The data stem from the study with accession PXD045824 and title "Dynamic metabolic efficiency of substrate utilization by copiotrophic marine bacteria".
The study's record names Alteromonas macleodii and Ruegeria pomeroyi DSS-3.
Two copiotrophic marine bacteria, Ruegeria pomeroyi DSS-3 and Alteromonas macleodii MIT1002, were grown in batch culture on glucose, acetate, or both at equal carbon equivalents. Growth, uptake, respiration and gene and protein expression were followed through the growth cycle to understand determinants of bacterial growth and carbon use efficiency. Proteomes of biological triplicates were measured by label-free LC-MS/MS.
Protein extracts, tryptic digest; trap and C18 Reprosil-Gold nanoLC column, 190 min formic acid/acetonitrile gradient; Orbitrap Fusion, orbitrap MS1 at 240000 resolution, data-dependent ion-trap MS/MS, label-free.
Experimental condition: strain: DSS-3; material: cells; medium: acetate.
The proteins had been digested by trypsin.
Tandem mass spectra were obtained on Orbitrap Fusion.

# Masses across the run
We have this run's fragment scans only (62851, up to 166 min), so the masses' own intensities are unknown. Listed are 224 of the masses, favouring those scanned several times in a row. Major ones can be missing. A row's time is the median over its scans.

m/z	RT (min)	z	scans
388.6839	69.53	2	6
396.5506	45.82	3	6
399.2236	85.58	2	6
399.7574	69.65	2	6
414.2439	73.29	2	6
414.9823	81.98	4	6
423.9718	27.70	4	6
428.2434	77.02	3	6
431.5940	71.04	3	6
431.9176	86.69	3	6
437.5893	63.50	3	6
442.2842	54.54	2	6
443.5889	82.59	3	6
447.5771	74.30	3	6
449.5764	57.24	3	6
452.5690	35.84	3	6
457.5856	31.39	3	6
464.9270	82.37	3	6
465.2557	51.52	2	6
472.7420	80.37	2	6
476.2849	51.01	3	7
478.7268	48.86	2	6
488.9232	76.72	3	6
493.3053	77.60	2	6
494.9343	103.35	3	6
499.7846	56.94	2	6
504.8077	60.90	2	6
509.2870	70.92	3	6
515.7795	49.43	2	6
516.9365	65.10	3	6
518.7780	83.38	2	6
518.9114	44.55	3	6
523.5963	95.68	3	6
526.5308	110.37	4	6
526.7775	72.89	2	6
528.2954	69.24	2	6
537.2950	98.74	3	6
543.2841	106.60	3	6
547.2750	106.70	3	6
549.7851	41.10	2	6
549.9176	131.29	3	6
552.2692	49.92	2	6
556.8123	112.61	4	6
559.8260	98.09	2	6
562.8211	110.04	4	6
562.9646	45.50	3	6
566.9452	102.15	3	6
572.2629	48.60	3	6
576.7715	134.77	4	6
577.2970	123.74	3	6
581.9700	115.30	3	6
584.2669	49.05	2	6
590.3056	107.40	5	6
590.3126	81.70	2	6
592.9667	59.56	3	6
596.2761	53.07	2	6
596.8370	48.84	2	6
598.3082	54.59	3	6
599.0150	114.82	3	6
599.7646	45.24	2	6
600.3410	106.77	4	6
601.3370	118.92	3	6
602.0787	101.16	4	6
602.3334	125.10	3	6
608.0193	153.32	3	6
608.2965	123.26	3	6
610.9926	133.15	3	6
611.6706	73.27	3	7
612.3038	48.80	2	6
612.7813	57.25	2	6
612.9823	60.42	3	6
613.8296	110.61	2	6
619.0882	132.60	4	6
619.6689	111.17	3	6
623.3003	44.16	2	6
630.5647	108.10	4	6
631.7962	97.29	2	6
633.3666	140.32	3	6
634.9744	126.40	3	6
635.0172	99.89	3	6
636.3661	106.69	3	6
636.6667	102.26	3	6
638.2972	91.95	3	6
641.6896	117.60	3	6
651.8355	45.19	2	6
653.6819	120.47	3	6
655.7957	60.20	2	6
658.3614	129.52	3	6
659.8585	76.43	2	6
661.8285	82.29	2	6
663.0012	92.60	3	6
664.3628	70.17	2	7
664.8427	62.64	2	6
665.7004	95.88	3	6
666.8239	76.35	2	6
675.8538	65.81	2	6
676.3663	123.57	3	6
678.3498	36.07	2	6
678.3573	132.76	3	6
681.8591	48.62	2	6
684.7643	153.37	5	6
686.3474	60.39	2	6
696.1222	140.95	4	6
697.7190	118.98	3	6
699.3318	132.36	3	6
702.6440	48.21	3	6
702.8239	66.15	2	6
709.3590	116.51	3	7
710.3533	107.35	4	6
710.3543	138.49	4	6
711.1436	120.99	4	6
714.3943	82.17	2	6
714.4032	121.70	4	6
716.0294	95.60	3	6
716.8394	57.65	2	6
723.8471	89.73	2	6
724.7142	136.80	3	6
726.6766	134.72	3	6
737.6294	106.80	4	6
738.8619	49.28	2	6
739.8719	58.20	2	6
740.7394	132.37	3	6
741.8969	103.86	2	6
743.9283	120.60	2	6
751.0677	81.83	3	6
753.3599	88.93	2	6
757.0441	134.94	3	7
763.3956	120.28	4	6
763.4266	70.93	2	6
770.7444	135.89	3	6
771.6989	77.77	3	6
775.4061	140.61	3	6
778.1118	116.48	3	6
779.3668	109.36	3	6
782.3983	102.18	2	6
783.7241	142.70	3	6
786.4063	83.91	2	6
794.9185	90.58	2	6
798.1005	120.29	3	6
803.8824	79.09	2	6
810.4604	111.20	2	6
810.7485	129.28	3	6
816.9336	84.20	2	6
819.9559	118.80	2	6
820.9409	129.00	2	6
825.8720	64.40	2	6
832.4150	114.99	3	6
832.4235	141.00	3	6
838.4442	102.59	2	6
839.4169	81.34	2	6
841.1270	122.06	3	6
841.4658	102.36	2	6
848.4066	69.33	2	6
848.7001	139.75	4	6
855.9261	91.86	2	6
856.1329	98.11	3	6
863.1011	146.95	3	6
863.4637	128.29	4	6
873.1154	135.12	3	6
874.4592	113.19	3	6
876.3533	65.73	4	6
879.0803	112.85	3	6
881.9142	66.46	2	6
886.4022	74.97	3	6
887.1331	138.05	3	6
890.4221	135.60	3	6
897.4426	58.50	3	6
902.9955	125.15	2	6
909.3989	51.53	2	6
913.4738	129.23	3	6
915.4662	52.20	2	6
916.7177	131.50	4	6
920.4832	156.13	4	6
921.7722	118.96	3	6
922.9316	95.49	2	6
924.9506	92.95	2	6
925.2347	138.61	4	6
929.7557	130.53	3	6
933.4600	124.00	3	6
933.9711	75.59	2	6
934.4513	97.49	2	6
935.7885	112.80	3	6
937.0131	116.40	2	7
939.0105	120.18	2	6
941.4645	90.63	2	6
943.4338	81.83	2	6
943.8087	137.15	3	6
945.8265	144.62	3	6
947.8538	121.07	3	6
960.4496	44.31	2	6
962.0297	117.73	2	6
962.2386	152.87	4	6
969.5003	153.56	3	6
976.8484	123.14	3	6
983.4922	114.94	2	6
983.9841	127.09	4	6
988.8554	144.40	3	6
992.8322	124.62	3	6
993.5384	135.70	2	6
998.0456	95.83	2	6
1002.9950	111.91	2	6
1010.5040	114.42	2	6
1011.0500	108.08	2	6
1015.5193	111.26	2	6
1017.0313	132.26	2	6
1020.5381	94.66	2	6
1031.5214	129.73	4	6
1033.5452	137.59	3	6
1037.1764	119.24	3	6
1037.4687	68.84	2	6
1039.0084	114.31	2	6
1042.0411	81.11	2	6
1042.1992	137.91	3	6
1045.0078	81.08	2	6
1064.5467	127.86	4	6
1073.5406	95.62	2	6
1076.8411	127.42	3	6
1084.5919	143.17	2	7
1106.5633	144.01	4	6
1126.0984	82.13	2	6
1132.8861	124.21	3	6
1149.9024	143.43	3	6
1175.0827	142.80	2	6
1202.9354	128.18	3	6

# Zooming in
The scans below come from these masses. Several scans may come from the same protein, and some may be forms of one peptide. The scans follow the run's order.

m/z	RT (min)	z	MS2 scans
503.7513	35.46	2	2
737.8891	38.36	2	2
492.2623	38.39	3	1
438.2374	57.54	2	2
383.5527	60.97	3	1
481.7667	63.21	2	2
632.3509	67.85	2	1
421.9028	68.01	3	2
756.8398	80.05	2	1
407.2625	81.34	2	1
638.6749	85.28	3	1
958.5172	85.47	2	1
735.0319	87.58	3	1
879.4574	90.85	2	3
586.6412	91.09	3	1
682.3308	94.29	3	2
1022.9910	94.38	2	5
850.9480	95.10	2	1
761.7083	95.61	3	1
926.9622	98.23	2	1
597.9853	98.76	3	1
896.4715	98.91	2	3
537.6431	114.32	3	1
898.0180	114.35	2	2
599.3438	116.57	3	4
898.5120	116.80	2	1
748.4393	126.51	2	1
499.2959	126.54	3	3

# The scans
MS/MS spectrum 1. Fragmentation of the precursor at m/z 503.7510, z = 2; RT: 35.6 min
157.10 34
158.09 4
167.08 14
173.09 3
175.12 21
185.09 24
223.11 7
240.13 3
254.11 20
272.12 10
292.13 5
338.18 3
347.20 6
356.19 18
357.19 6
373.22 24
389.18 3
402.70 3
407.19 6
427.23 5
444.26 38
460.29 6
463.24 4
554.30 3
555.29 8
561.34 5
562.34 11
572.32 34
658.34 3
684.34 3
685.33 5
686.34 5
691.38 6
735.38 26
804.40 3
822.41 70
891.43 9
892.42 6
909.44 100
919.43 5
Explained peaks: 157.10 [a2], 158.09 [y1-NH3], 167.08 [b2-H2O], 175.12 [y1], 185.09 [b2], 254.11 [b3-H2O], 272.12 [b3], 292.13 [int(YQ)], 356.19 [y3-NH3], 373.22 [y3], 402.70 [y7-H2O²⁺], 427.23 [y4-NH3], 444.26 [y4], 554.30 [y5-H2O], 555.29 [y5-NH3], 572.32 [y5], 735.38 [y6], 804.40 [y7-H2O], 822.41 [y7], 891.43 [y8-H2O], 892.42 [y8-NH3], 909.44 [y8]
Sequences that fit:
1. PSSYQAPTR [secure]
Source protein: CBS domain protein (SPOA0034, Q5LLL6)

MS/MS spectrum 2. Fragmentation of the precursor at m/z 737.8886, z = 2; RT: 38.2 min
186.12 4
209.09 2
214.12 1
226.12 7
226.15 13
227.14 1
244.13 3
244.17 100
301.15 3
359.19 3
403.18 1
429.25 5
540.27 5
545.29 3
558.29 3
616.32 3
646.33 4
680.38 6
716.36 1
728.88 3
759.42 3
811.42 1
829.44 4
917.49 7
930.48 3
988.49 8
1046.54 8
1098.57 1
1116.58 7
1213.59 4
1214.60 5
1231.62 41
Explained peaks: 186.12 [int(KG)], 226.12 [b2-H2O], 226.15 [y2-H2O], 227.14 [y2-NH3], 244.13 [b2], 244.17 [y2], 301.15 [b3], 359.19 [y3], 403.18 [int(TSVD)], 429.25 [b4], 540.27 [b5-H2O], 545.29 [y5], 558.29 [b5], 646.33 [y6], 680.38 [y13²⁺], 716.36 [b7], 728.88 [p-H2O²⁺], 759.42 [y7], 811.42 [b8-H2O], 829.44 [b8], 917.49 [y9], 930.48 [b9], 1046.54 [y10], 1098.57 [b11-H2O], 1116.58 [b11], 1213.59 [b12-H2O], 1214.60 [b12-NH3], 1231.62 [b12]
Sequences that fit:
1. DKGKEGTITSVDPK [secure]
Source protein: Large ribosomal subunit protein uL24 (rplX, Q5LW47)

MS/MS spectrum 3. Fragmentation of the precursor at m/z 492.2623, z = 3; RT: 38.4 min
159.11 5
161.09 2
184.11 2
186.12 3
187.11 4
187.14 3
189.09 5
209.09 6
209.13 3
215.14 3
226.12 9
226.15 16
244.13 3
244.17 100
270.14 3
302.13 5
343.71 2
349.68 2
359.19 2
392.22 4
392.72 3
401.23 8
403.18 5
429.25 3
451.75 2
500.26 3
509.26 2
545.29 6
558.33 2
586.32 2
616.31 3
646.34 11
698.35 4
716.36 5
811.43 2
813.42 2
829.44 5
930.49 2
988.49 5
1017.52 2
The same neutral mass as scan 2, in a different charge state and at about the same time. Recurring here: scan 2's b4, b7, b8, b9, y2, y3, y5 and y6.
Explained peaks: 159.11 [int(SV-CO)], 161.09 [int(TS-CO)], 186.12 [int(KG)], 187.11 [int(SV)], 187.14 [int(TI-CO)], 189.09 [int(TS)], 215.14 [int(TI)], 226.12 [b2-H2O], 226.15 [y2-H2O], 244.13 [b2], 244.17 [y2], 302.13 [int(SVD)], 349.68 [b7-H2O²⁺], 359.19 [y3], 403.18 [int(TSVD)], 429.25 [b4], 500.26 [b10-H2O²⁺], 509.26 [b10²⁺], 545.29 [y5], 616.31 [b12²⁺], 646.34 [y6], 698.35 [b7-H2O], 716.36 [b7], 811.43 [b8-H2O], 829.44 [b8], 930.49 [b9], 1017.52 [b10]
Sequences that fit:
1. DKGKEGTITSVDPK [secure]
Source protein: Large ribosomal subunit protein uL24 (rplX, Q5LW47)

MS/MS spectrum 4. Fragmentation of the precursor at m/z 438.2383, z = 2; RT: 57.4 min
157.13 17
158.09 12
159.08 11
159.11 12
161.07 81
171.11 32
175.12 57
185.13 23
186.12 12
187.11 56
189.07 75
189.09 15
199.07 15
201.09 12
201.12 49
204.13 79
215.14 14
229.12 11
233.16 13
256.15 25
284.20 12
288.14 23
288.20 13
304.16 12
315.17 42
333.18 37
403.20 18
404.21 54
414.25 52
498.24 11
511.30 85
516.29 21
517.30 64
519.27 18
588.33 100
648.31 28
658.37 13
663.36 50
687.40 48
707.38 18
Explained peaks: 157.13 [int(AL-CO)], 161.07 [a2], 171.11 [int(VA)], 185.13 [int(AL)], 186.12 [y2-H2O], 187.11 [y2-NH3], 189.07 [b2], 201.09 [int(AE)], 204.13 [y2], 284.20 [int(VAL)], 288.14 [b3], 315.17 [y3-H2O], 333.18 [y3], 404.21 [y4], 517.30 [y5], 588.33 [y6], 687.40 [y7]
Sequences that fit:
1. GMVALAEGK [probable]
Source protein: Uncharacterized protein (SPOA0088, Q5LLD9)

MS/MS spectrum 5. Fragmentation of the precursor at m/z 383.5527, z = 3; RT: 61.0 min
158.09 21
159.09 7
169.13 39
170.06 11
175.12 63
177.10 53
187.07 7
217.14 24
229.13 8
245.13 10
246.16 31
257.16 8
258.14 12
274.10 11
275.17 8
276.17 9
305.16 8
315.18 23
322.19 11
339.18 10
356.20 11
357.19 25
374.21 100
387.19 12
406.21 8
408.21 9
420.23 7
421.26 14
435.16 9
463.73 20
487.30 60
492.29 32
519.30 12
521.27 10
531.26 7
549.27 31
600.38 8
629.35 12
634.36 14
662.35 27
Explained peaks: 158.09 [y1-NH3], 175.12 [y1], 187.07 [int(GE)], 229.13 [y2-NH3], 246.16 [y2], 274.10 [int(SGE)], 276.17 [b2], 356.20 [y3-H2O], 357.19 [y3-NH3], 374.21 [y3], 387.19 [int(SGEL)], 420.23 [b4], 487.30 [y4], 521.27 [a5], 531.26 [b5-H2O], 549.27 [b5], 600.38 [y5], 634.36 [a6], 662.35 [b6]
Sequences that fit:
1. KFSGELLQAR [secure]
Source protein: Uncharacterized protein (SPOA0088, Q5LLD9)

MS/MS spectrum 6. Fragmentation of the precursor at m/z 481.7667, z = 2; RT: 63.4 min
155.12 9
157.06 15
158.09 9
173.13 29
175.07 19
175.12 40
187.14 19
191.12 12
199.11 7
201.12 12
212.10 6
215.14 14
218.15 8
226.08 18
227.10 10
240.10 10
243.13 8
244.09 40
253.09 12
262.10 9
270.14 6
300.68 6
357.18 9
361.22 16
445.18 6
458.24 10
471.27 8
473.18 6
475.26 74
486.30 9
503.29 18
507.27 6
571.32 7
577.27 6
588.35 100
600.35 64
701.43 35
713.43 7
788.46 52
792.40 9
Explained peaks: 157.06 [b2-H2O], 158.09 [y1-NH3], 173.13 [int(SL-CO)], 175.07 [b2], 175.12 [y1], 201.12 [int(SL)], 244.09 [b3-H2O], 262.10 [b3], 357.18 [b4-H2O], 361.22 [y3], 458.24 [y4-NH3], 475.26 [y4], 571.32 [y5-NH3], 588.35 [y5], 701.43 [y6], 788.46 [y7]
Sequences that fit:
1. SSSLLNSVR [secure]
Source protein: Uncharacterized protein (SPOA0088, Q5LLD9)

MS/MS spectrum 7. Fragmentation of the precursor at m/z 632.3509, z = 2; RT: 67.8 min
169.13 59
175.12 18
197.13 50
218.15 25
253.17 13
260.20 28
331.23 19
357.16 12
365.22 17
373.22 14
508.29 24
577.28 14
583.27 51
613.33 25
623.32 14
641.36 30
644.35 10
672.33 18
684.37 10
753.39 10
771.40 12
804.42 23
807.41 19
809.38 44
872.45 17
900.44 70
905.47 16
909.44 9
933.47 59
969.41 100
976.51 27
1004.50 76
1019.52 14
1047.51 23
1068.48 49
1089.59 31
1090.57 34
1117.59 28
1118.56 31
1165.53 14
Explained peaks: 253.17 [b2-NH3], 260.20 [y2], 331.23 [y3], 641.36 [b5], 804.42 [b6], 905.47 [a7], 933.47 [b7], 976.51 [a8], 1004.50 [b8], 1089.59 [a9], 1117.59 [b9]
Sequences that fit:
1. LRELEYEALK [secure]
Source protein: CBS domain protein (SPOA0034, Q5LLL6)
Likely co-fragmented peptide: VPVC[Carbamidomethyl]GEDYLGR, 2+, precursor 632.80. Ions: 175.12 [y1], 197.13 [b2], 508.29 [y4], 809.38 [y7], 969.41 [y8], 1068.48 [y9], 1165.53 [y10]

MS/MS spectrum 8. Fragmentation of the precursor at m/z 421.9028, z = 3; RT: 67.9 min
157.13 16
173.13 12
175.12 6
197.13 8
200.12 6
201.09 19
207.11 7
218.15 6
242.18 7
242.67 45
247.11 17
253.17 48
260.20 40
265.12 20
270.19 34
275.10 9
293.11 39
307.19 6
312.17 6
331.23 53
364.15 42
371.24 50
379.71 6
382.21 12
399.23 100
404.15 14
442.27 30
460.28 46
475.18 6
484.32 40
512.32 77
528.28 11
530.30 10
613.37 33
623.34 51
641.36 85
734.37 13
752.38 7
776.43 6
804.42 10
The same neutral mass as scan 7, at another charge and at about the same time. Shared peaks include that scan's b5, b6, y2 and y3.
Explained peaks: 200.12 [b3²⁺], 201.09 [int(EA)], 242.18 [y2-H2O], 253.17 [b2-NH3], 260.20 [y2], 265.12 [int(EY-CO)], 270.19 [b2], 275.10 [int(EY-H2O)], 293.11 [int(EY)], 312.17 [y5²⁺], 331.23 [y3], 364.15 [int(YEA)], 371.24 [a3], 382.21 [b3-NH3], 399.23 [b3], 442.27 [y4-H2O], 460.28 [y4], 484.32 [a4], 512.32 [b4], 528.28 [int(RELE)], 613.37 [a5], 623.34 [y5], 641.36 [b5], 734.37 [y6-H2O], 752.38 [y6], 776.43 [a6], 804.42 [b6]
Sequences that fit:
1. LRELEYEALK [secure]
Source protein: CBS domain protein (SPOA0034, Q5LLL6)

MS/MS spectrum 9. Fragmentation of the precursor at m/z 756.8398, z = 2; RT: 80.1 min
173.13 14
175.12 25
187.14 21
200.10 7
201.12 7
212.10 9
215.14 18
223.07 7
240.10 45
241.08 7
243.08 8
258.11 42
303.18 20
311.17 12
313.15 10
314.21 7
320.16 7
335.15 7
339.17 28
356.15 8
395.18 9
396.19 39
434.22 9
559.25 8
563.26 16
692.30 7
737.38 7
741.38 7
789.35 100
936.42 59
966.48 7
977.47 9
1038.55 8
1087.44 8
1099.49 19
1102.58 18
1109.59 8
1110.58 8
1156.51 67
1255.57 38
Explained peaks: 175.12 [y1], 240.10 [b2-H2O], 241.08 [b2-NH3], 258.11 [b2], 320.16 [int(VGY)], 335.15 [y2], 339.17 [b3-H2O], 356.15 [int(PEE)], 395.18 [y6²⁺], 396.19 [b4-H2O], 434.22 [y3], 559.25 [b5-H2O], 563.26 [y4], 692.30 [y5], 789.35 [y6], 936.42 [y7], 1099.49 [y8], 1156.51 [y9], 1255.57 [y10]
Sequences that fit:
1. EQVGYFPEEVC[Carbamidomethyl]R [secure]
Source protein: Uncharacterized protein (SPOA0088, Q5LLD9)

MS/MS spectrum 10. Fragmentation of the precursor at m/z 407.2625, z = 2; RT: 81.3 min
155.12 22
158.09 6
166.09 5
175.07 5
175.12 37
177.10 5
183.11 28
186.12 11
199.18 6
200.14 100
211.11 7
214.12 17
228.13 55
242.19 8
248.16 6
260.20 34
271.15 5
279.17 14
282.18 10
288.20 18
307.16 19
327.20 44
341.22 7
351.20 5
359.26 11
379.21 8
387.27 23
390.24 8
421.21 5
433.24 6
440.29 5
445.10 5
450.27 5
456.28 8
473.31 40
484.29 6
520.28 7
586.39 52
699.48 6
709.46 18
Explained peaks: 186.12 [int(NV-CO)], 200.14 [a2], 211.11 [b2-NH3], 214.12 [int(NV)], 228.13 [b2], 242.19 [y2-H2O], 260.20 [y2], 327.20 [int(INV)], 341.22 [b3], 359.26 [y3], 440.29 [int(LINV)], 456.28 [y4-NH3], 473.31 [y4], 586.39 [y5], 699.48 [y6]
Sequences that fit:
1. NLINVLK [secure]
Source protein: Uncharacterized protein (SPOA0088, Q5LLD9)

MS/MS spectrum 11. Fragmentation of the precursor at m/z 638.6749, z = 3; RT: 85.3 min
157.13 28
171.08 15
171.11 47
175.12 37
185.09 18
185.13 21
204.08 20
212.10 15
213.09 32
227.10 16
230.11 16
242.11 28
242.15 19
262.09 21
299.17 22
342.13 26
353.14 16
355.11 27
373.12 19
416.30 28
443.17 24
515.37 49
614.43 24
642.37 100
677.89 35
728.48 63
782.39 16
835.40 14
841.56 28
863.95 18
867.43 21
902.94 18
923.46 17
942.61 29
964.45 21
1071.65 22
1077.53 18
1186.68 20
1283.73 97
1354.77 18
Explained peaks: 171.11 [b2], 175.12 [y1], 185.09 [int(PD-CO)], 212.10 [int(QT-H2O)], 213.09 [int(PD)], 230.11 [int(QT)], 262.09 [int(TC[Carbamidomethyl])], 299.17 [b3], 342.13 [int(PDE)], 416.30 [y3], 443.17 [int(PDET)], 515.37 [y4], 614.43 [y5], 642.37 [y11²⁺], 677.89 [y12²⁺], 728.48 [y6], 841.56 [y7], 863.95 [y15-NH3²⁺], 942.61 [y8], 1071.65 [y9], 1186.68 [y10], 1283.73 [y11], 1354.77 [y12]
Sequences that fit:
1. AVQTC[Carbamidomethyl]APDETLNVVLKR [secure]
Source protein: CBS domain protein (SPOA0034, Q5LLL6)

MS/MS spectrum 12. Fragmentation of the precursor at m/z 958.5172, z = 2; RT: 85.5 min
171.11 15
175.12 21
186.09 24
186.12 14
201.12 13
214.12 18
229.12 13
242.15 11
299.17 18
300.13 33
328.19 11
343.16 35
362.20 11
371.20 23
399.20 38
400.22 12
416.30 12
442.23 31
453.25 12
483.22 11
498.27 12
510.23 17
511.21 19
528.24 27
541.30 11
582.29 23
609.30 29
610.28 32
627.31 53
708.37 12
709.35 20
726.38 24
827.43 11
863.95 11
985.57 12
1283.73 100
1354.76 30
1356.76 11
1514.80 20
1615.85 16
Explained peaks: 171.11 [b2], 175.12 [y1], 299.17 [b3], 400.22 [b4], 416.30 [y3], 863.95 [y15-NH3²⁺], 1283.73 [y11], 1354.76 [y12], 1514.80 [y13], 1615.85 [y14]
Sequences that fit:
1. AVQTC[Carbamidomethyl]APDETLNVVLKR selected as M+2 [probable]
Source protein: CBS domain protein (SPOA0034, Q5LLL6)

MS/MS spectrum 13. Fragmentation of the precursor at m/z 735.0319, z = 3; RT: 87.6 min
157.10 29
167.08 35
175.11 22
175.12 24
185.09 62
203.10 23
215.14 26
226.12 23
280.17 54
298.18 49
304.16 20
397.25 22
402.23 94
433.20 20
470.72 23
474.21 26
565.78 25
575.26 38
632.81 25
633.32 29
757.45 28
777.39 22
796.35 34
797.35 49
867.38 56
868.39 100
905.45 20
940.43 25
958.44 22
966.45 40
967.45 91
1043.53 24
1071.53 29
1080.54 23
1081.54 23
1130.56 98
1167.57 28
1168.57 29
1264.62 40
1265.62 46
Explained peaks: 175.12 [y1], 470.72 [b9-H2O²⁺], 474.21 [b4], 565.78 [y10²⁺], 575.26 [b5], 777.39 [y7], 905.45 [y8], 940.43 [b9-H2O], 958.44 [b9], 1043.53 [a10], 1071.53 [b10], 1130.56 [y10], 1168.57 [b11]
Sequences that fit:
1. RMADTPGQTLPQQAEGLMTR selected as M+2 [probable]
Source protein: CBS domain protein (SPOA0034, Q5LLL6)

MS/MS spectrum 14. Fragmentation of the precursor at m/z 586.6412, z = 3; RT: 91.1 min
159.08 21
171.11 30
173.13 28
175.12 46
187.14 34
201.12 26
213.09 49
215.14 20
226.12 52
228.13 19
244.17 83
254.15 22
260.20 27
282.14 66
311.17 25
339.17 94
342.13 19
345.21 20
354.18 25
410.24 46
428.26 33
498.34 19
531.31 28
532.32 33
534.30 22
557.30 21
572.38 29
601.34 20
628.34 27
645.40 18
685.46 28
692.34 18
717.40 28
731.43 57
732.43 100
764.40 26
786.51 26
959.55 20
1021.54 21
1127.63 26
Against scan 11, the neutral mass is about 156.10 Da lighter. The peaks in common include scan 11's b2. Moved by the same mass: scan 11's y3 to 260.20 (y2 here), y6 to 572.38 (y5 here), y7 to 685.46 (y6 here), y8 to 786.51 (y7 here), y11 to 1127.63 (y10 here).
Explained peaks: 171.11 [b2], 260.20 [y2], 282.14 [b3-NH3], 572.38 [y5], 685.46 [y6], 786.51 [y7], 1127.63 [y10]
Sequences that fit:
1. AVQTC[Carbamidomethyl]APDETLNVVLK [probable]
Source protein: CBS domain protein (SPOA0034, Q5LLL6)

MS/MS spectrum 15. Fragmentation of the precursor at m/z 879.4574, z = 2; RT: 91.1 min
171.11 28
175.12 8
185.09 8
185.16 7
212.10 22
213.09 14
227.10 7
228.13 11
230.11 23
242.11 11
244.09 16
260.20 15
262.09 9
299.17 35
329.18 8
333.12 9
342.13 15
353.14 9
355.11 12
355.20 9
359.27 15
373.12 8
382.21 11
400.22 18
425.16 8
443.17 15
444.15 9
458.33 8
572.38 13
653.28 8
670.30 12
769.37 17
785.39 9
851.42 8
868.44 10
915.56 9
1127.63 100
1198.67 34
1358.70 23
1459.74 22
The same neutral mass as scan 14, at another charge and at about the same time. Shared peaks include scan 14's b2, y2, y5 and y10.
Explained peaks: 171.11 [b2], 185.09 [int(PD-CO)], 212.10 [int(QT-H2O)], 213.09 [int(PD)], 228.13 [int(VQ)], 230.11 [int(QT)], 260.20 [y2], 262.09 [int(TC[Carbamidomethyl])], 299.17 [b3], 329.18 [int(VQT)], 333.12 [int(TC[Carbamidomethyl]A)], 342.13 [int(PDE)], 359.27 [y3], 382.21 [b4-H2O], 400.22 [b4], 443.17 [int(PDET)], 444.15 [int(C[Carbamidomethyl]APD)], 458.33 [y4], 572.38 [y5], 670.30 [int(PDETLN)], 785.39 [y14-H2O²⁺], 915.56 [y8], 1127.63 [y10], 1198.67 [y11], 1358.70 [y12], 1459.74 [y13]
Sequences that fit:
1. AVQTC[Carbamidomethyl]APDETLNVVLK [secure]
Source protein: CBS domain protein (SPOA0034, Q5LLL6)

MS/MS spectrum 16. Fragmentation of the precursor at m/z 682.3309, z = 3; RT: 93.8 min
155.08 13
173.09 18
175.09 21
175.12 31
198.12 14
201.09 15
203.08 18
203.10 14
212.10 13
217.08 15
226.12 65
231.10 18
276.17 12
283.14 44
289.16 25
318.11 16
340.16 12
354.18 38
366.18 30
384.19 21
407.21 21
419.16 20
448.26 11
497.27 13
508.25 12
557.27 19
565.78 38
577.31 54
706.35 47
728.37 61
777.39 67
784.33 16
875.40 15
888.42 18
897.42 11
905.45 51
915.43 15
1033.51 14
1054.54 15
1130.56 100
Explained peaks: 155.08 [int(PG)], 173.09 [int(AE-CO)], 175.09 [a2], 175.12 [y1], 198.12 [int(PQ-CO)], 201.09 [int(AE)], 203.08 [b2], 217.08 [int(DT)], 226.12 [int(PQ)], 276.17 [y2], 283.14 [int(PGQ)], 289.16 [y5²⁺], 318.11 [b3], 354.18 [int(PQQ)], 384.19 [int(TPGQ)], 407.21 [y3], 419.16 [b4], 497.27 [int(PGQTL)], 508.25 [y9-H2O²⁺], 557.27 [y10-NH3²⁺], 565.78 [y10²⁺], 577.31 [y5], 706.35 [y6], 728.37 [y13-NH3²⁺], 777.39 [y7], 784.33 [b8-H2O], 888.42 [y8-NH3], 897.42 [b9-H2O], 905.45 [y8], 915.43 [b9], 1033.51 [y9], 1130.56 [y10]
Sequences that fit:
1. MADTPGQTLPQQAEGLMTR [secure]
Source protein: CBS domain protein (SPOA0034, Q5LLL6)

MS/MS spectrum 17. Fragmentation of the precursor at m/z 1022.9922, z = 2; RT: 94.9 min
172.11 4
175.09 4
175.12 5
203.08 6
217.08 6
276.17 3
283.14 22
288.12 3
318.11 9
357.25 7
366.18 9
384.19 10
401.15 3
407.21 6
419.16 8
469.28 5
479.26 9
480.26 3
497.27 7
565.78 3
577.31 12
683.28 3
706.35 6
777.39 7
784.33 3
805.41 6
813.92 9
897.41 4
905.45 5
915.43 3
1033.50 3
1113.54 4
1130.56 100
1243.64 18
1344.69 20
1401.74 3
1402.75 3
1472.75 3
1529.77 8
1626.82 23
The same neutral mass as scan 16, in a different charge state. Recurring here: scan 16's y3, y5, y6, y7, y8, y9, y10 and y10²⁺.
Explained peaks: 175.09 [a2], 175.12 [y1], 203.08 [b2], 217.08 [int(DT)], 276.17 [y2], 283.14 [int(PGQ)], 288.12 [int(ADT)], 318.11 [b3], 384.19 [int(TPGQ)], 401.15 [b4-H2O], 407.21 [y3], 419.16 [b4], 497.27 [int(PGQTL)], 565.78 [y10²⁺], 577.31 [y5], 683.28 [b7-H2O], 706.35 [y6], 777.39 [y7], 784.33 [b8-H2O], 805.41 [y15-NH3²⁺], 813.92 [y15²⁺], 897.41 [b9-H2O], 905.45 [y8], 915.43 [b9], 1033.50 [y9], 1113.54 [y10-NH3], 1130.56 [y10], 1243.64 [y11], 1344.69 [y12], 1472.75 [y13], 1529.77 [y14], 1626.82 [y15]
Sequences that fit:
1. MADTPGQTLPQQAEGLMTR [secure]
Source protein: CBS domain protein (SPOA0034, Q5LLL6)

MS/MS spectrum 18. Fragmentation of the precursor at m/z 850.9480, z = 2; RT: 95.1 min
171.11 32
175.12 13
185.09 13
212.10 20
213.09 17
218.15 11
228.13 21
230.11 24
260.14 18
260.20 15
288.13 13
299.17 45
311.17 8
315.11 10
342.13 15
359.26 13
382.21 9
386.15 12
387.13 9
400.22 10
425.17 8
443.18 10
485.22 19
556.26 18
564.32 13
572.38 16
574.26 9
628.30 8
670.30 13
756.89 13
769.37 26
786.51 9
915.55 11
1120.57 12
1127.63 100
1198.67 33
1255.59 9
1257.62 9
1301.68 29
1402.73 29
Against scan 15, the neutral mass is about 57.02 Da lighter. Recurring here: scan 15's b3, b4, y2, y3, y5, y8, y10 and y11. Moved by the same mass: scan 15's y12 to 1301.68, y13 to 1402.73.
Explained peaks: 171.11 [b2], 185.09 [int(PD-CO)], 212.10 [int(QT-H2O)], 213.09 [int(PD)], 228.13 [int(VQ)], 230.11 [int(QT)], 260.20 [y2], 299.17 [b3], 342.13 [int(PDE)], 359.26 [y3], 382.21 [b4-H2O], 387.13 [int(CAPD)], 400.22 [b4], 443.18 [int(PDET)], 485.22 [b5-H2O], 556.26 [b6-H2O], 564.32 [y10²⁺], 572.38 [y5], 574.26 [b6], 670.30 [int(PDETLN)], 756.89 [y14-H2O²⁺], 786.51 [y7], 915.55 [y8], 1127.63 [y10], 1198.67 [y11], 1301.68 [y12], 1402.73 [y13]
Sequences that fit:
1. AVQTCAPDETLNVVLK [secure]
Source protein: CBS domain protein (SPOA0034, Q5LLL6)

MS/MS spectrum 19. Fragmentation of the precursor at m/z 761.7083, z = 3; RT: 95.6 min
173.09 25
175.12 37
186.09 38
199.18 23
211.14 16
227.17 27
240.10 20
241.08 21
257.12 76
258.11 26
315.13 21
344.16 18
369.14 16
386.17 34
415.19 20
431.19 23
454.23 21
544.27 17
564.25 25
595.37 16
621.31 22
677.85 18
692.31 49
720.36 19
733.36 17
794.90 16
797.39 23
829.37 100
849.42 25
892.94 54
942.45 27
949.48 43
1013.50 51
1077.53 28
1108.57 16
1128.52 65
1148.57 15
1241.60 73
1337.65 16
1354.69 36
Explained peaks: 175.12 [y1], 186.09 [int(GQ)], 199.18 [int(IL-CO)], 227.17 [int(IL)], 240.10 [b3-NH3], 257.12 [b3], 258.11 [int(QE)], 315.13 [int(GQE)], 344.16 [int(SQQ)], 369.14 [b4-NH3], 386.17 [b4], 415.19 [y6²⁺], 431.19 [int(SSQQ)], 564.25 [y4], 621.31 [y10²⁺], 677.85 [y11²⁺], 692.31 [y5], 733.36 [y12-NH3²⁺], 797.39 [y13-NH3²⁺], 829.37 [y6], 849.42 [y14²⁺], 892.94 [y15²⁺], 942.45 [y7], 949.48 [y16²⁺], 1013.50 [y8], 1128.52 [y9], 1241.60 [y10], 1337.65 [y11-NH3], 1354.69 [y11]
Sequences that fit:
1. AGQELSSQQILDAIHQC[Carbamidomethyl]QTR [secure]
Source protein: Uncharacterized protein (SPOA0088, Q5LLD9)

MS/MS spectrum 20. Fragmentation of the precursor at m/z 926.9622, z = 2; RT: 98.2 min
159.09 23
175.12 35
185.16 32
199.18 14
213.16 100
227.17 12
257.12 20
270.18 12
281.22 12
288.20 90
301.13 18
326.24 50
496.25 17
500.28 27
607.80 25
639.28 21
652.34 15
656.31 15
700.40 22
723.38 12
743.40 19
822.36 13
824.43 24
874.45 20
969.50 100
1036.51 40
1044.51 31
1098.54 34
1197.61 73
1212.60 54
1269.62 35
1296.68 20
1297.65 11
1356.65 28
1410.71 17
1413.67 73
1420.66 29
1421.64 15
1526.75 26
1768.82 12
Explained peaks: 159.09 [immonium W], 175.12 [y1], 257.12 [b3], 288.20 [y2], 500.28 [y4], 639.28 [b6-NH3], 656.31 [b6], 700.40 [y6], 969.50 [y9], 1098.54 [y10], 1197.61 [y11], 1296.68 [y12], 1410.71 [y13]
Sequences that fit:
1. AANWNVVEPGDTVPDLR [secure]
Source protein: Beta-lactamase, putative (SPO3636, Q5LMC8)
Likely co-fragmented peptide: VLIIGSGPAGYTAGVYASR, 2+, precursor 926.50. Ions: 213.16 [b2], 326.24 [b3], 496.25 [y4], 652.34 [y6], 723.38 [y7], 824.43 [y8], 1044.51 [y10], 1212.60 [y12], 1269.62 [y13], 1356.65 [y14], 1413.67 [y15], 1526.75 [y16]

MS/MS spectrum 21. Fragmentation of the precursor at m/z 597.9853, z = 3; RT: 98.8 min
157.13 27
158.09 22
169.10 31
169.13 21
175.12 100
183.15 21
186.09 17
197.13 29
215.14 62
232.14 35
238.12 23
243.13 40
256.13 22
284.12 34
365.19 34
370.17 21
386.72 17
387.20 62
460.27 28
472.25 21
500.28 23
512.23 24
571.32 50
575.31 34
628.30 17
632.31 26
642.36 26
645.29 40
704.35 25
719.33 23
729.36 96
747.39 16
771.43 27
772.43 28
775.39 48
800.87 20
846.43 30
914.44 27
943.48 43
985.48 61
Explained peaks: 158.09 [y1-NH3], 175.12 [y1], 215.14 [a2], 238.12 [int(PSA-H2O)], 243.13 [b2], 256.13 [int(PSA)], 365.19 [y6²⁺], 460.27 [y3], 632.31 [y5], 729.36 [y6], 914.44 [y8], 985.48 [y9]
Sequences that fit:
1. EIVPSAPIANAPGDVWR [probable]
Source protein: Beta-lactamase, putative (SPO3636, Q5LMC8)

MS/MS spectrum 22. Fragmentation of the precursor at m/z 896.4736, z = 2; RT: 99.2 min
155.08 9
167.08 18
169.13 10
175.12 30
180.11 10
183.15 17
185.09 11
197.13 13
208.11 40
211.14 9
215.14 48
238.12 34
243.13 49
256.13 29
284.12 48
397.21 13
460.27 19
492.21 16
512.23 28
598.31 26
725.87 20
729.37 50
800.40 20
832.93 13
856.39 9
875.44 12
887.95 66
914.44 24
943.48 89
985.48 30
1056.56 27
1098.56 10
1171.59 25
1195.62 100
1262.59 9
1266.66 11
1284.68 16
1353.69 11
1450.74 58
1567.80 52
The same neutral mass as scan 21, in a different charge state and at about the same time. Recurring here: that scan's b2, y1, y3, y6, y8 and y9.
Explained peaks: 155.08 [int(PG)], 167.08 [int(PS-H2O)], 169.13 [int(VP-CO)], 175.12 [y1], 183.15 [int(PI-CO)], 185.09 [int(PS)], 197.13 [int(VP)], 211.14 [int(PI)], 215.14 [a2], 238.12 [int(PSA-H2O)], 243.13 [b2], 256.13 [int(PSA)], 460.27 [y3], 598.31 [y11²⁺], 725.87 [y14²⁺], 729.37 [y6], 800.40 [y7], 887.95 [p-NH3²⁺], 914.44 [y8], 985.48 [y9], 1098.56 [y10], 1195.62 [y11], 1266.66 [y12], 1353.69 [y13], 1450.74 [y14]
Sequences that fit:
1. EIVPSAPIANAPGDVWR [secure]
Source protein: Beta-lactamase, putative (SPO3636, Q5LMC8)

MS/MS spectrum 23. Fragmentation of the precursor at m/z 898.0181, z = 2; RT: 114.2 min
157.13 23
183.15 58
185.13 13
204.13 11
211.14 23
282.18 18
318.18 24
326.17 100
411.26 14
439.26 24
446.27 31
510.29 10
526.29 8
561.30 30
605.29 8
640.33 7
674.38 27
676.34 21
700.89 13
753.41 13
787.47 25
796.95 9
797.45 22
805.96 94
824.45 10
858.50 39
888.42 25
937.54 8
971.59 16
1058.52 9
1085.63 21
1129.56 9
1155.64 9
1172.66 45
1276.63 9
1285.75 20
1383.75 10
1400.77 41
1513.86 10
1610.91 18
Explained peaks: 157.13 [a2], 183.15 [int(LP-CO)], 185.13 [b2], 204.13 [y2], 211.14 [int(LP)], 282.18 [b3], 318.18 [y3], 326.17 [int(PID)], 439.26 [int(LPID)], 446.27 [y4], 510.29 [b5], 526.29 [int(PIDLS)], 561.30 [y5], 640.33 [int(PIDLSN)], 674.38 [y6], 700.89 [y13²⁺], 787.47 [y7], 796.95 [y15-H2O²⁺], 797.45 [y15-NH3²⁺], 805.96 [y15²⁺], 824.45 [b8], 858.50 [y8], 937.54 [b9], 971.59 [y9], 1085.63 [y10], 1155.64 [y11-NH3], 1172.66 [y11], 1285.75 [y12], 1383.75 [y13-NH3], 1400.77 [y13], 1513.86 [y14], 1610.91 [y15]
Sequences that fit:
1. ALPIDLSNLALLDKNGK [secure]
Source protein: Large ribosomal subunit protein uL24 (rplX, Q5LW47)

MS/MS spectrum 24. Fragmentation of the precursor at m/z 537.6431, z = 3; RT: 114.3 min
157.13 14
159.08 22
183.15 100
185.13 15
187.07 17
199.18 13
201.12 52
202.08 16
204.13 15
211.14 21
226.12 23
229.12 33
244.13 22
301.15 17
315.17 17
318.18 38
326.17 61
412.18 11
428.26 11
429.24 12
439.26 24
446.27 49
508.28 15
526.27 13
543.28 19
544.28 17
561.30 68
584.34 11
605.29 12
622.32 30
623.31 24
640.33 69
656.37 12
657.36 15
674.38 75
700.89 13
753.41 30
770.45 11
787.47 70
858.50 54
Relative to scan 23, this peptide measures about 184.11 Da lighter. Shared peaks include that scan's y2, y3, y4, y5, y6, y7, y8 and y13²⁺. Shifted by that mass: that scan's b5 to 326.17 (b3 here), b8 to 640.33 (b6 here), b9 to 753.41 (b7 here).
Explained peaks: 157.13 [int(LA-CO)], 183.15 [a2], 185.13 [int(LA)], 201.12 [int(LS)], 202.08 [int(SN)], 204.13 [y2], 211.14 [b2], 229.12 [int(ID)], 244.13 [int(DK)], 301.15 [y3-NH3], 315.17 [int(LSN)], 318.18 [y3], 326.17 [b3], 429.24 [y4-NH3], 439.26 [b4], 446.27 [y4], 508.28 [b5-H2O], 561.30 [y5], 622.32 [b6-H2O], 623.31 [b6-NH3], 640.33 [b6], 656.37 [y6-H2O], 657.36 [y6-NH3], 674.38 [y6], 700.89 [y13²⁺], 753.41 [b7], 770.45 [y7-NH3], 787.47 [y7], 858.50 [y8]
Sequences that fit:
1. PIDLSNLALLDKNGK [secure]
Source protein: Large ribosomal subunit protein uL24 (rplX, Q5LW47)

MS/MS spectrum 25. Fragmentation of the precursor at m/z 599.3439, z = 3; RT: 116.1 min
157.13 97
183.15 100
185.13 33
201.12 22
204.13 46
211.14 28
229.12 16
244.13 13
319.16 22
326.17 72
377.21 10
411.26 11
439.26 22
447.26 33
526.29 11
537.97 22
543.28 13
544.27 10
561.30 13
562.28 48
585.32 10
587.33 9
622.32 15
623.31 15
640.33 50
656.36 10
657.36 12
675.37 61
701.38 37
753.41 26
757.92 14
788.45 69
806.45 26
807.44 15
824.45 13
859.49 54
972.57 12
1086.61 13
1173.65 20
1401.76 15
Compared with scan 23, the neutral mass is about 0.99 Da heavier. Recurring here: that scan's b2, b8 and y2. Shifted by that mass: that scan's y3 to 319.16, y4 to 447.26, y5 to 562.28, y6 to 675.37, y7 to 788.45.
Explained peaks: 157.13 [a2], 183.15 [int(LP-CO)], 185.13 [b2], 201.12 [int(LS)], 204.13 [y2], 211.14 [int(LP)], 229.12 [int(ID)], 244.13 [int(DK)], 319.16 [y3], 326.17 [int(PID)], 439.26 [int(LPID)], 447.26 [y4], 526.29 [int(PIDLS)], 537.97 [y15³⁺], 544.27 [y5-H2O], 562.28 [y5], 587.33 [y11²⁺], 640.33 [int(PIDLSN)], 657.36 [y6-H2O], 675.37 [y6], 701.38 [y13²⁺], 757.92 [y14²⁺], 788.45 [y7], 806.45 [y15²⁺], 824.45 [b8], 859.49 [y8], 972.57 [y9], 1086.61 [y10], 1173.65 [y11], 1401.76 [y13]
Sequences that fit:
1. ALPIDLSNLALLDKN[Deamidated]GK [secure]
Source protein: Large ribosomal subunit protein uL24 (rplX, Q5LW47)

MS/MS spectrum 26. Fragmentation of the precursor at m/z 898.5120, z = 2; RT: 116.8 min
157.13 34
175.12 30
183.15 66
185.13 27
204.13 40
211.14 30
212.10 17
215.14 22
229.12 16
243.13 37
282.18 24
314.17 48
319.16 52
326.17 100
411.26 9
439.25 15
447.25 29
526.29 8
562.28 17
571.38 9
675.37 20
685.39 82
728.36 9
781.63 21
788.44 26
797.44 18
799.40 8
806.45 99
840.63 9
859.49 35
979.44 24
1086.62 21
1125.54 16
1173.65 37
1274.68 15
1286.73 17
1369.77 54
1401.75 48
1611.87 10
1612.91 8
Same neutral mass as scan 25, at another charge. Recurring here: that scan's y4, y5, y6, y8, y10, y11, y13 and y15²⁺.
Explained peaks: 157.13 [a2], 183.15 [int(LP-CO)], 185.13 [b2], 204.13 [y2], 211.14 [int(LP)], 229.12 [int(ID)], 282.18 [b3], 319.16 [y3], 326.17 [int(PID)], 439.25 [int(LPID)], 447.25 [y4], 526.29 [int(PIDLS)], 562.28 [y5], 675.37 [y6], 797.44 [y15-H2O²⁺], 806.45 [y15²⁺], 859.49 [y8], 1086.62 [y10], 1173.65 [y11], 1286.73 [y12], 1401.75 [y13], 1611.87 [y15]
Sequences that fit:
1. ALPIDLSNLALLDKN[Deamidated]GK [secure]
Source protein: Large ribosomal subunit protein uL24 (rplX, Q5LW47)

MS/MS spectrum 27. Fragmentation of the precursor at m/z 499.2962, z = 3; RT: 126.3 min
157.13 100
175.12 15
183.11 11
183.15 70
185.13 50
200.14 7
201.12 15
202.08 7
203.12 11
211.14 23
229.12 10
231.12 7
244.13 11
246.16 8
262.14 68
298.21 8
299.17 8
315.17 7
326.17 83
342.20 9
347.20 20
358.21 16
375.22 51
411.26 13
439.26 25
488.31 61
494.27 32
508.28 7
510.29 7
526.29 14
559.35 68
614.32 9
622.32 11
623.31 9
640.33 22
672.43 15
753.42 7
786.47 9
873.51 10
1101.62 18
Against scan 23, the neutral mass is about 299.15 Da lighter. Recurring here: that scan's b2 and b5. Shifted by that mass: that scan's y5 to 262.14 (y2 here), y6 to 375.22 (y3 here), y7 to 488.31 (y4 here), y8 to 559.35 (y5 here), y9 to 672.43 (y6 here).
Explained peaks: 157.13 [a2], 183.11 [int(LS-H2O)], 183.15 [int(LP-CO)], 185.13 [b2], 201.12 [int(LS)], 202.08 [int(SN)], 211.14 [int(LP)], 229.12 [int(ID)], 244.13 [y2-H2O], 262.14 [y2], 298.21 [int(LAL)], 299.17 [int(NLA)], 315.17 [int(LSN)], 326.17 [int(PID)], 342.20 [int(IDL)], 375.22 [y3], 439.26 [int(LPID)], 488.31 [y4], 510.29 [b5], 526.29 [int(PIDLS)], 559.35 [y5], 640.33 [int(PIDLSN)], 672.43 [y6], 786.47 [y7], 873.51 [y8], 1101.62 [y10]
Sequences that fit:
1. ALPIDLSNLALLDK [secure]
Source protein: Large ribosomal subunit protein uL24 (rplX, Q5LW47)

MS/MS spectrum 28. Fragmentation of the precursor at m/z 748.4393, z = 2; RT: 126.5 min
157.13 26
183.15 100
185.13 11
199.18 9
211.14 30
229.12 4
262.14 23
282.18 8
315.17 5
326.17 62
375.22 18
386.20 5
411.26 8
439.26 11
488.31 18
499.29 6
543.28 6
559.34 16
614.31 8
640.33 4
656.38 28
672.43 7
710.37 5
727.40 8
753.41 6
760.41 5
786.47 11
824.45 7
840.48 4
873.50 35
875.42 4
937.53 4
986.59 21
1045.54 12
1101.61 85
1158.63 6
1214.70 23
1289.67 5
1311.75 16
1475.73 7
Same neutral mass as scan 27, at another charge and at about the same time. Shared peaks include scan 27's y2, y3, y4, y5, y6, y7, y8 and y10.
Explained peaks: 157.13 [a2], 183.15 [int(LP-CO)], 185.13 [b2], 211.14 [int(LP)], 229.12 [int(ID)], 262.14 [y2], 282.18 [b3], 315.17 [int(LSN)], 326.17 [int(PID)], 375.22 [y3], 386.20 [int(SNLA)], 439.26 [int(LPID)], 488.31 [y4], 559.34 [y5], 640.33 [int(PIDLSN)], 656.38 [y12²⁺], 672.43 [y6], 786.47 [y7], 824.45 [b8], 873.50 [y8], 937.53 [b9], 986.59 [y9], 1101.61 [y10], 1214.70 [y11], 1311.75 [y12]
Sequences that fit:
1. ALPIDLSNLALLDK [secure]
Source protein: Large ribosomal subunit protein uL24 (rplX, Q5LW47)
Likely co-fragmented peptide: ILGSEGTLGEMLGLDAEWAKR, 3+, precursor 749.39. Ions: 760.41 [y6], 1045.54 [y9], 1158.63 [y10], 1289.67 [y11], 1475.73 [y13]

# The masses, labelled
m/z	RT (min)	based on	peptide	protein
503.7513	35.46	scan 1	PSSYQAPTR	CBS domain protein (Q5LLL6)
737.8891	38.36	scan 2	DKGKEGTITSVDPK	rplX
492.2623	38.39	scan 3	DKGKEGTITSVDPK	rplX
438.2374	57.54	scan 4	GMVALAEGK	Uncharacterized protein (Q5LLD9)
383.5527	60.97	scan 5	KFSGELLQAR	Uncharacterized protein (Q5LLD9)
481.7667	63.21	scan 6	SSSLLNSVR	Uncharacterized protein (Q5LLD9)
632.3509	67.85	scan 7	LRELEYEALK	CBS domain protein (Q5LLL6)
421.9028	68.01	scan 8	LRELEYEALK	CBS domain protein (Q5LLL6)
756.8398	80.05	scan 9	EQVGYFPEEVC[Carbamidomethyl]R	Uncharacterized protein (Q5LLD9)
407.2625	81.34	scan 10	NLINVLK	Uncharacterized protein (Q5LLD9)
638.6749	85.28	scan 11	AVQTC[Carbamidomethyl]APDETLNVVLKR	CBS domain protein (Q5LLL6)
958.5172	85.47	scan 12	AVQTC[Carbamidomethyl]APDETLNVVLKR selected as M+2	CBS domain protein (Q5LLL6)
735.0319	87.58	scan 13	RMADTPGQTLPQQAEGLMTR selected as M+2	CBS domain protein (Q5LLL6)
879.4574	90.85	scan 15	AVQTC[Carbamidomethyl]APDETLNVVLK	CBS domain protein (Q5LLL6)
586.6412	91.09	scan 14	AVQTC[Carbamidomethyl]APDETLNVVLK	CBS domain protein (Q5LLL6)
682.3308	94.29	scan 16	MADTPGQTLPQQAEGLMTR	CBS domain protein (Q5LLL6)
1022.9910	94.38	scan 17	MADTPGQTLPQQAEGLMTR	CBS domain protein (Q5LLL6)
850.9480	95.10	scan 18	AVQTCAPDETLNVVLK	CBS domain protein (Q5LLL6)
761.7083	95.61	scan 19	AGQELSSQQILDAIHQC[Carbamidomethyl]QTR	Uncharacterized protein (Q5LLD9)
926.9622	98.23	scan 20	AANWNVVEPGDTVPDLR	Beta-lactamase, putative (Q5LMC8)
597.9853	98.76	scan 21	EIVPSAPIANAPGDVWR	Beta-lactamase, putative (Q5LMC8)
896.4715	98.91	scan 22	EIVPSAPIANAPGDVWR	Beta-lactamase, putative (Q5LMC8)
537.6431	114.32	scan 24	PIDLSNLALLDKNGK	rplX
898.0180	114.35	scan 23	ALPIDLSNLALLDKNGK	rplX
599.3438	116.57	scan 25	ALPIDLSNLALLDKN[Deamidated]GK	rplX
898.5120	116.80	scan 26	ALPIDLSNLALLDKN[Deamidated]GK	rplX
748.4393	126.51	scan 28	ALPIDLSNLALLDK	rplX
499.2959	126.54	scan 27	ALPIDLSNLALLDK	rplX

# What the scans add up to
- Scans 1, 7, 8, 11, 12, 13, 14, 15, 16, 17 and 18: 6 peptides of CBS domain protein (SPOA0034, Q5LLL6). These scans cover residues 3-11, 91-127 and 158-167 of its 174 residues.
- Scans 2, 3, 23, 24, 25, 26, 27 and 28: 4 peptides of Large ribosomal subunit protein uL24 (rplX, Q5LW47). These scans cover residues 18-31 and 61-77 of its 103 residues.
- Scans 4, 5, 6, 9, 10 and 19: 6 peptides of Uncharacterized protein (SPOA0088, Q5LLD9). These scans cover residues 27-35, 113-122, 173-192, 230-238, 256-267 and 405-411 of its 767 residues.
- Scans 20, 21 and 22: 2 peptides of Beta-lactamase, putative (SPO3636, Q5LMC8). These scans cover residues 35-51 and 174-190 of its 386 residues.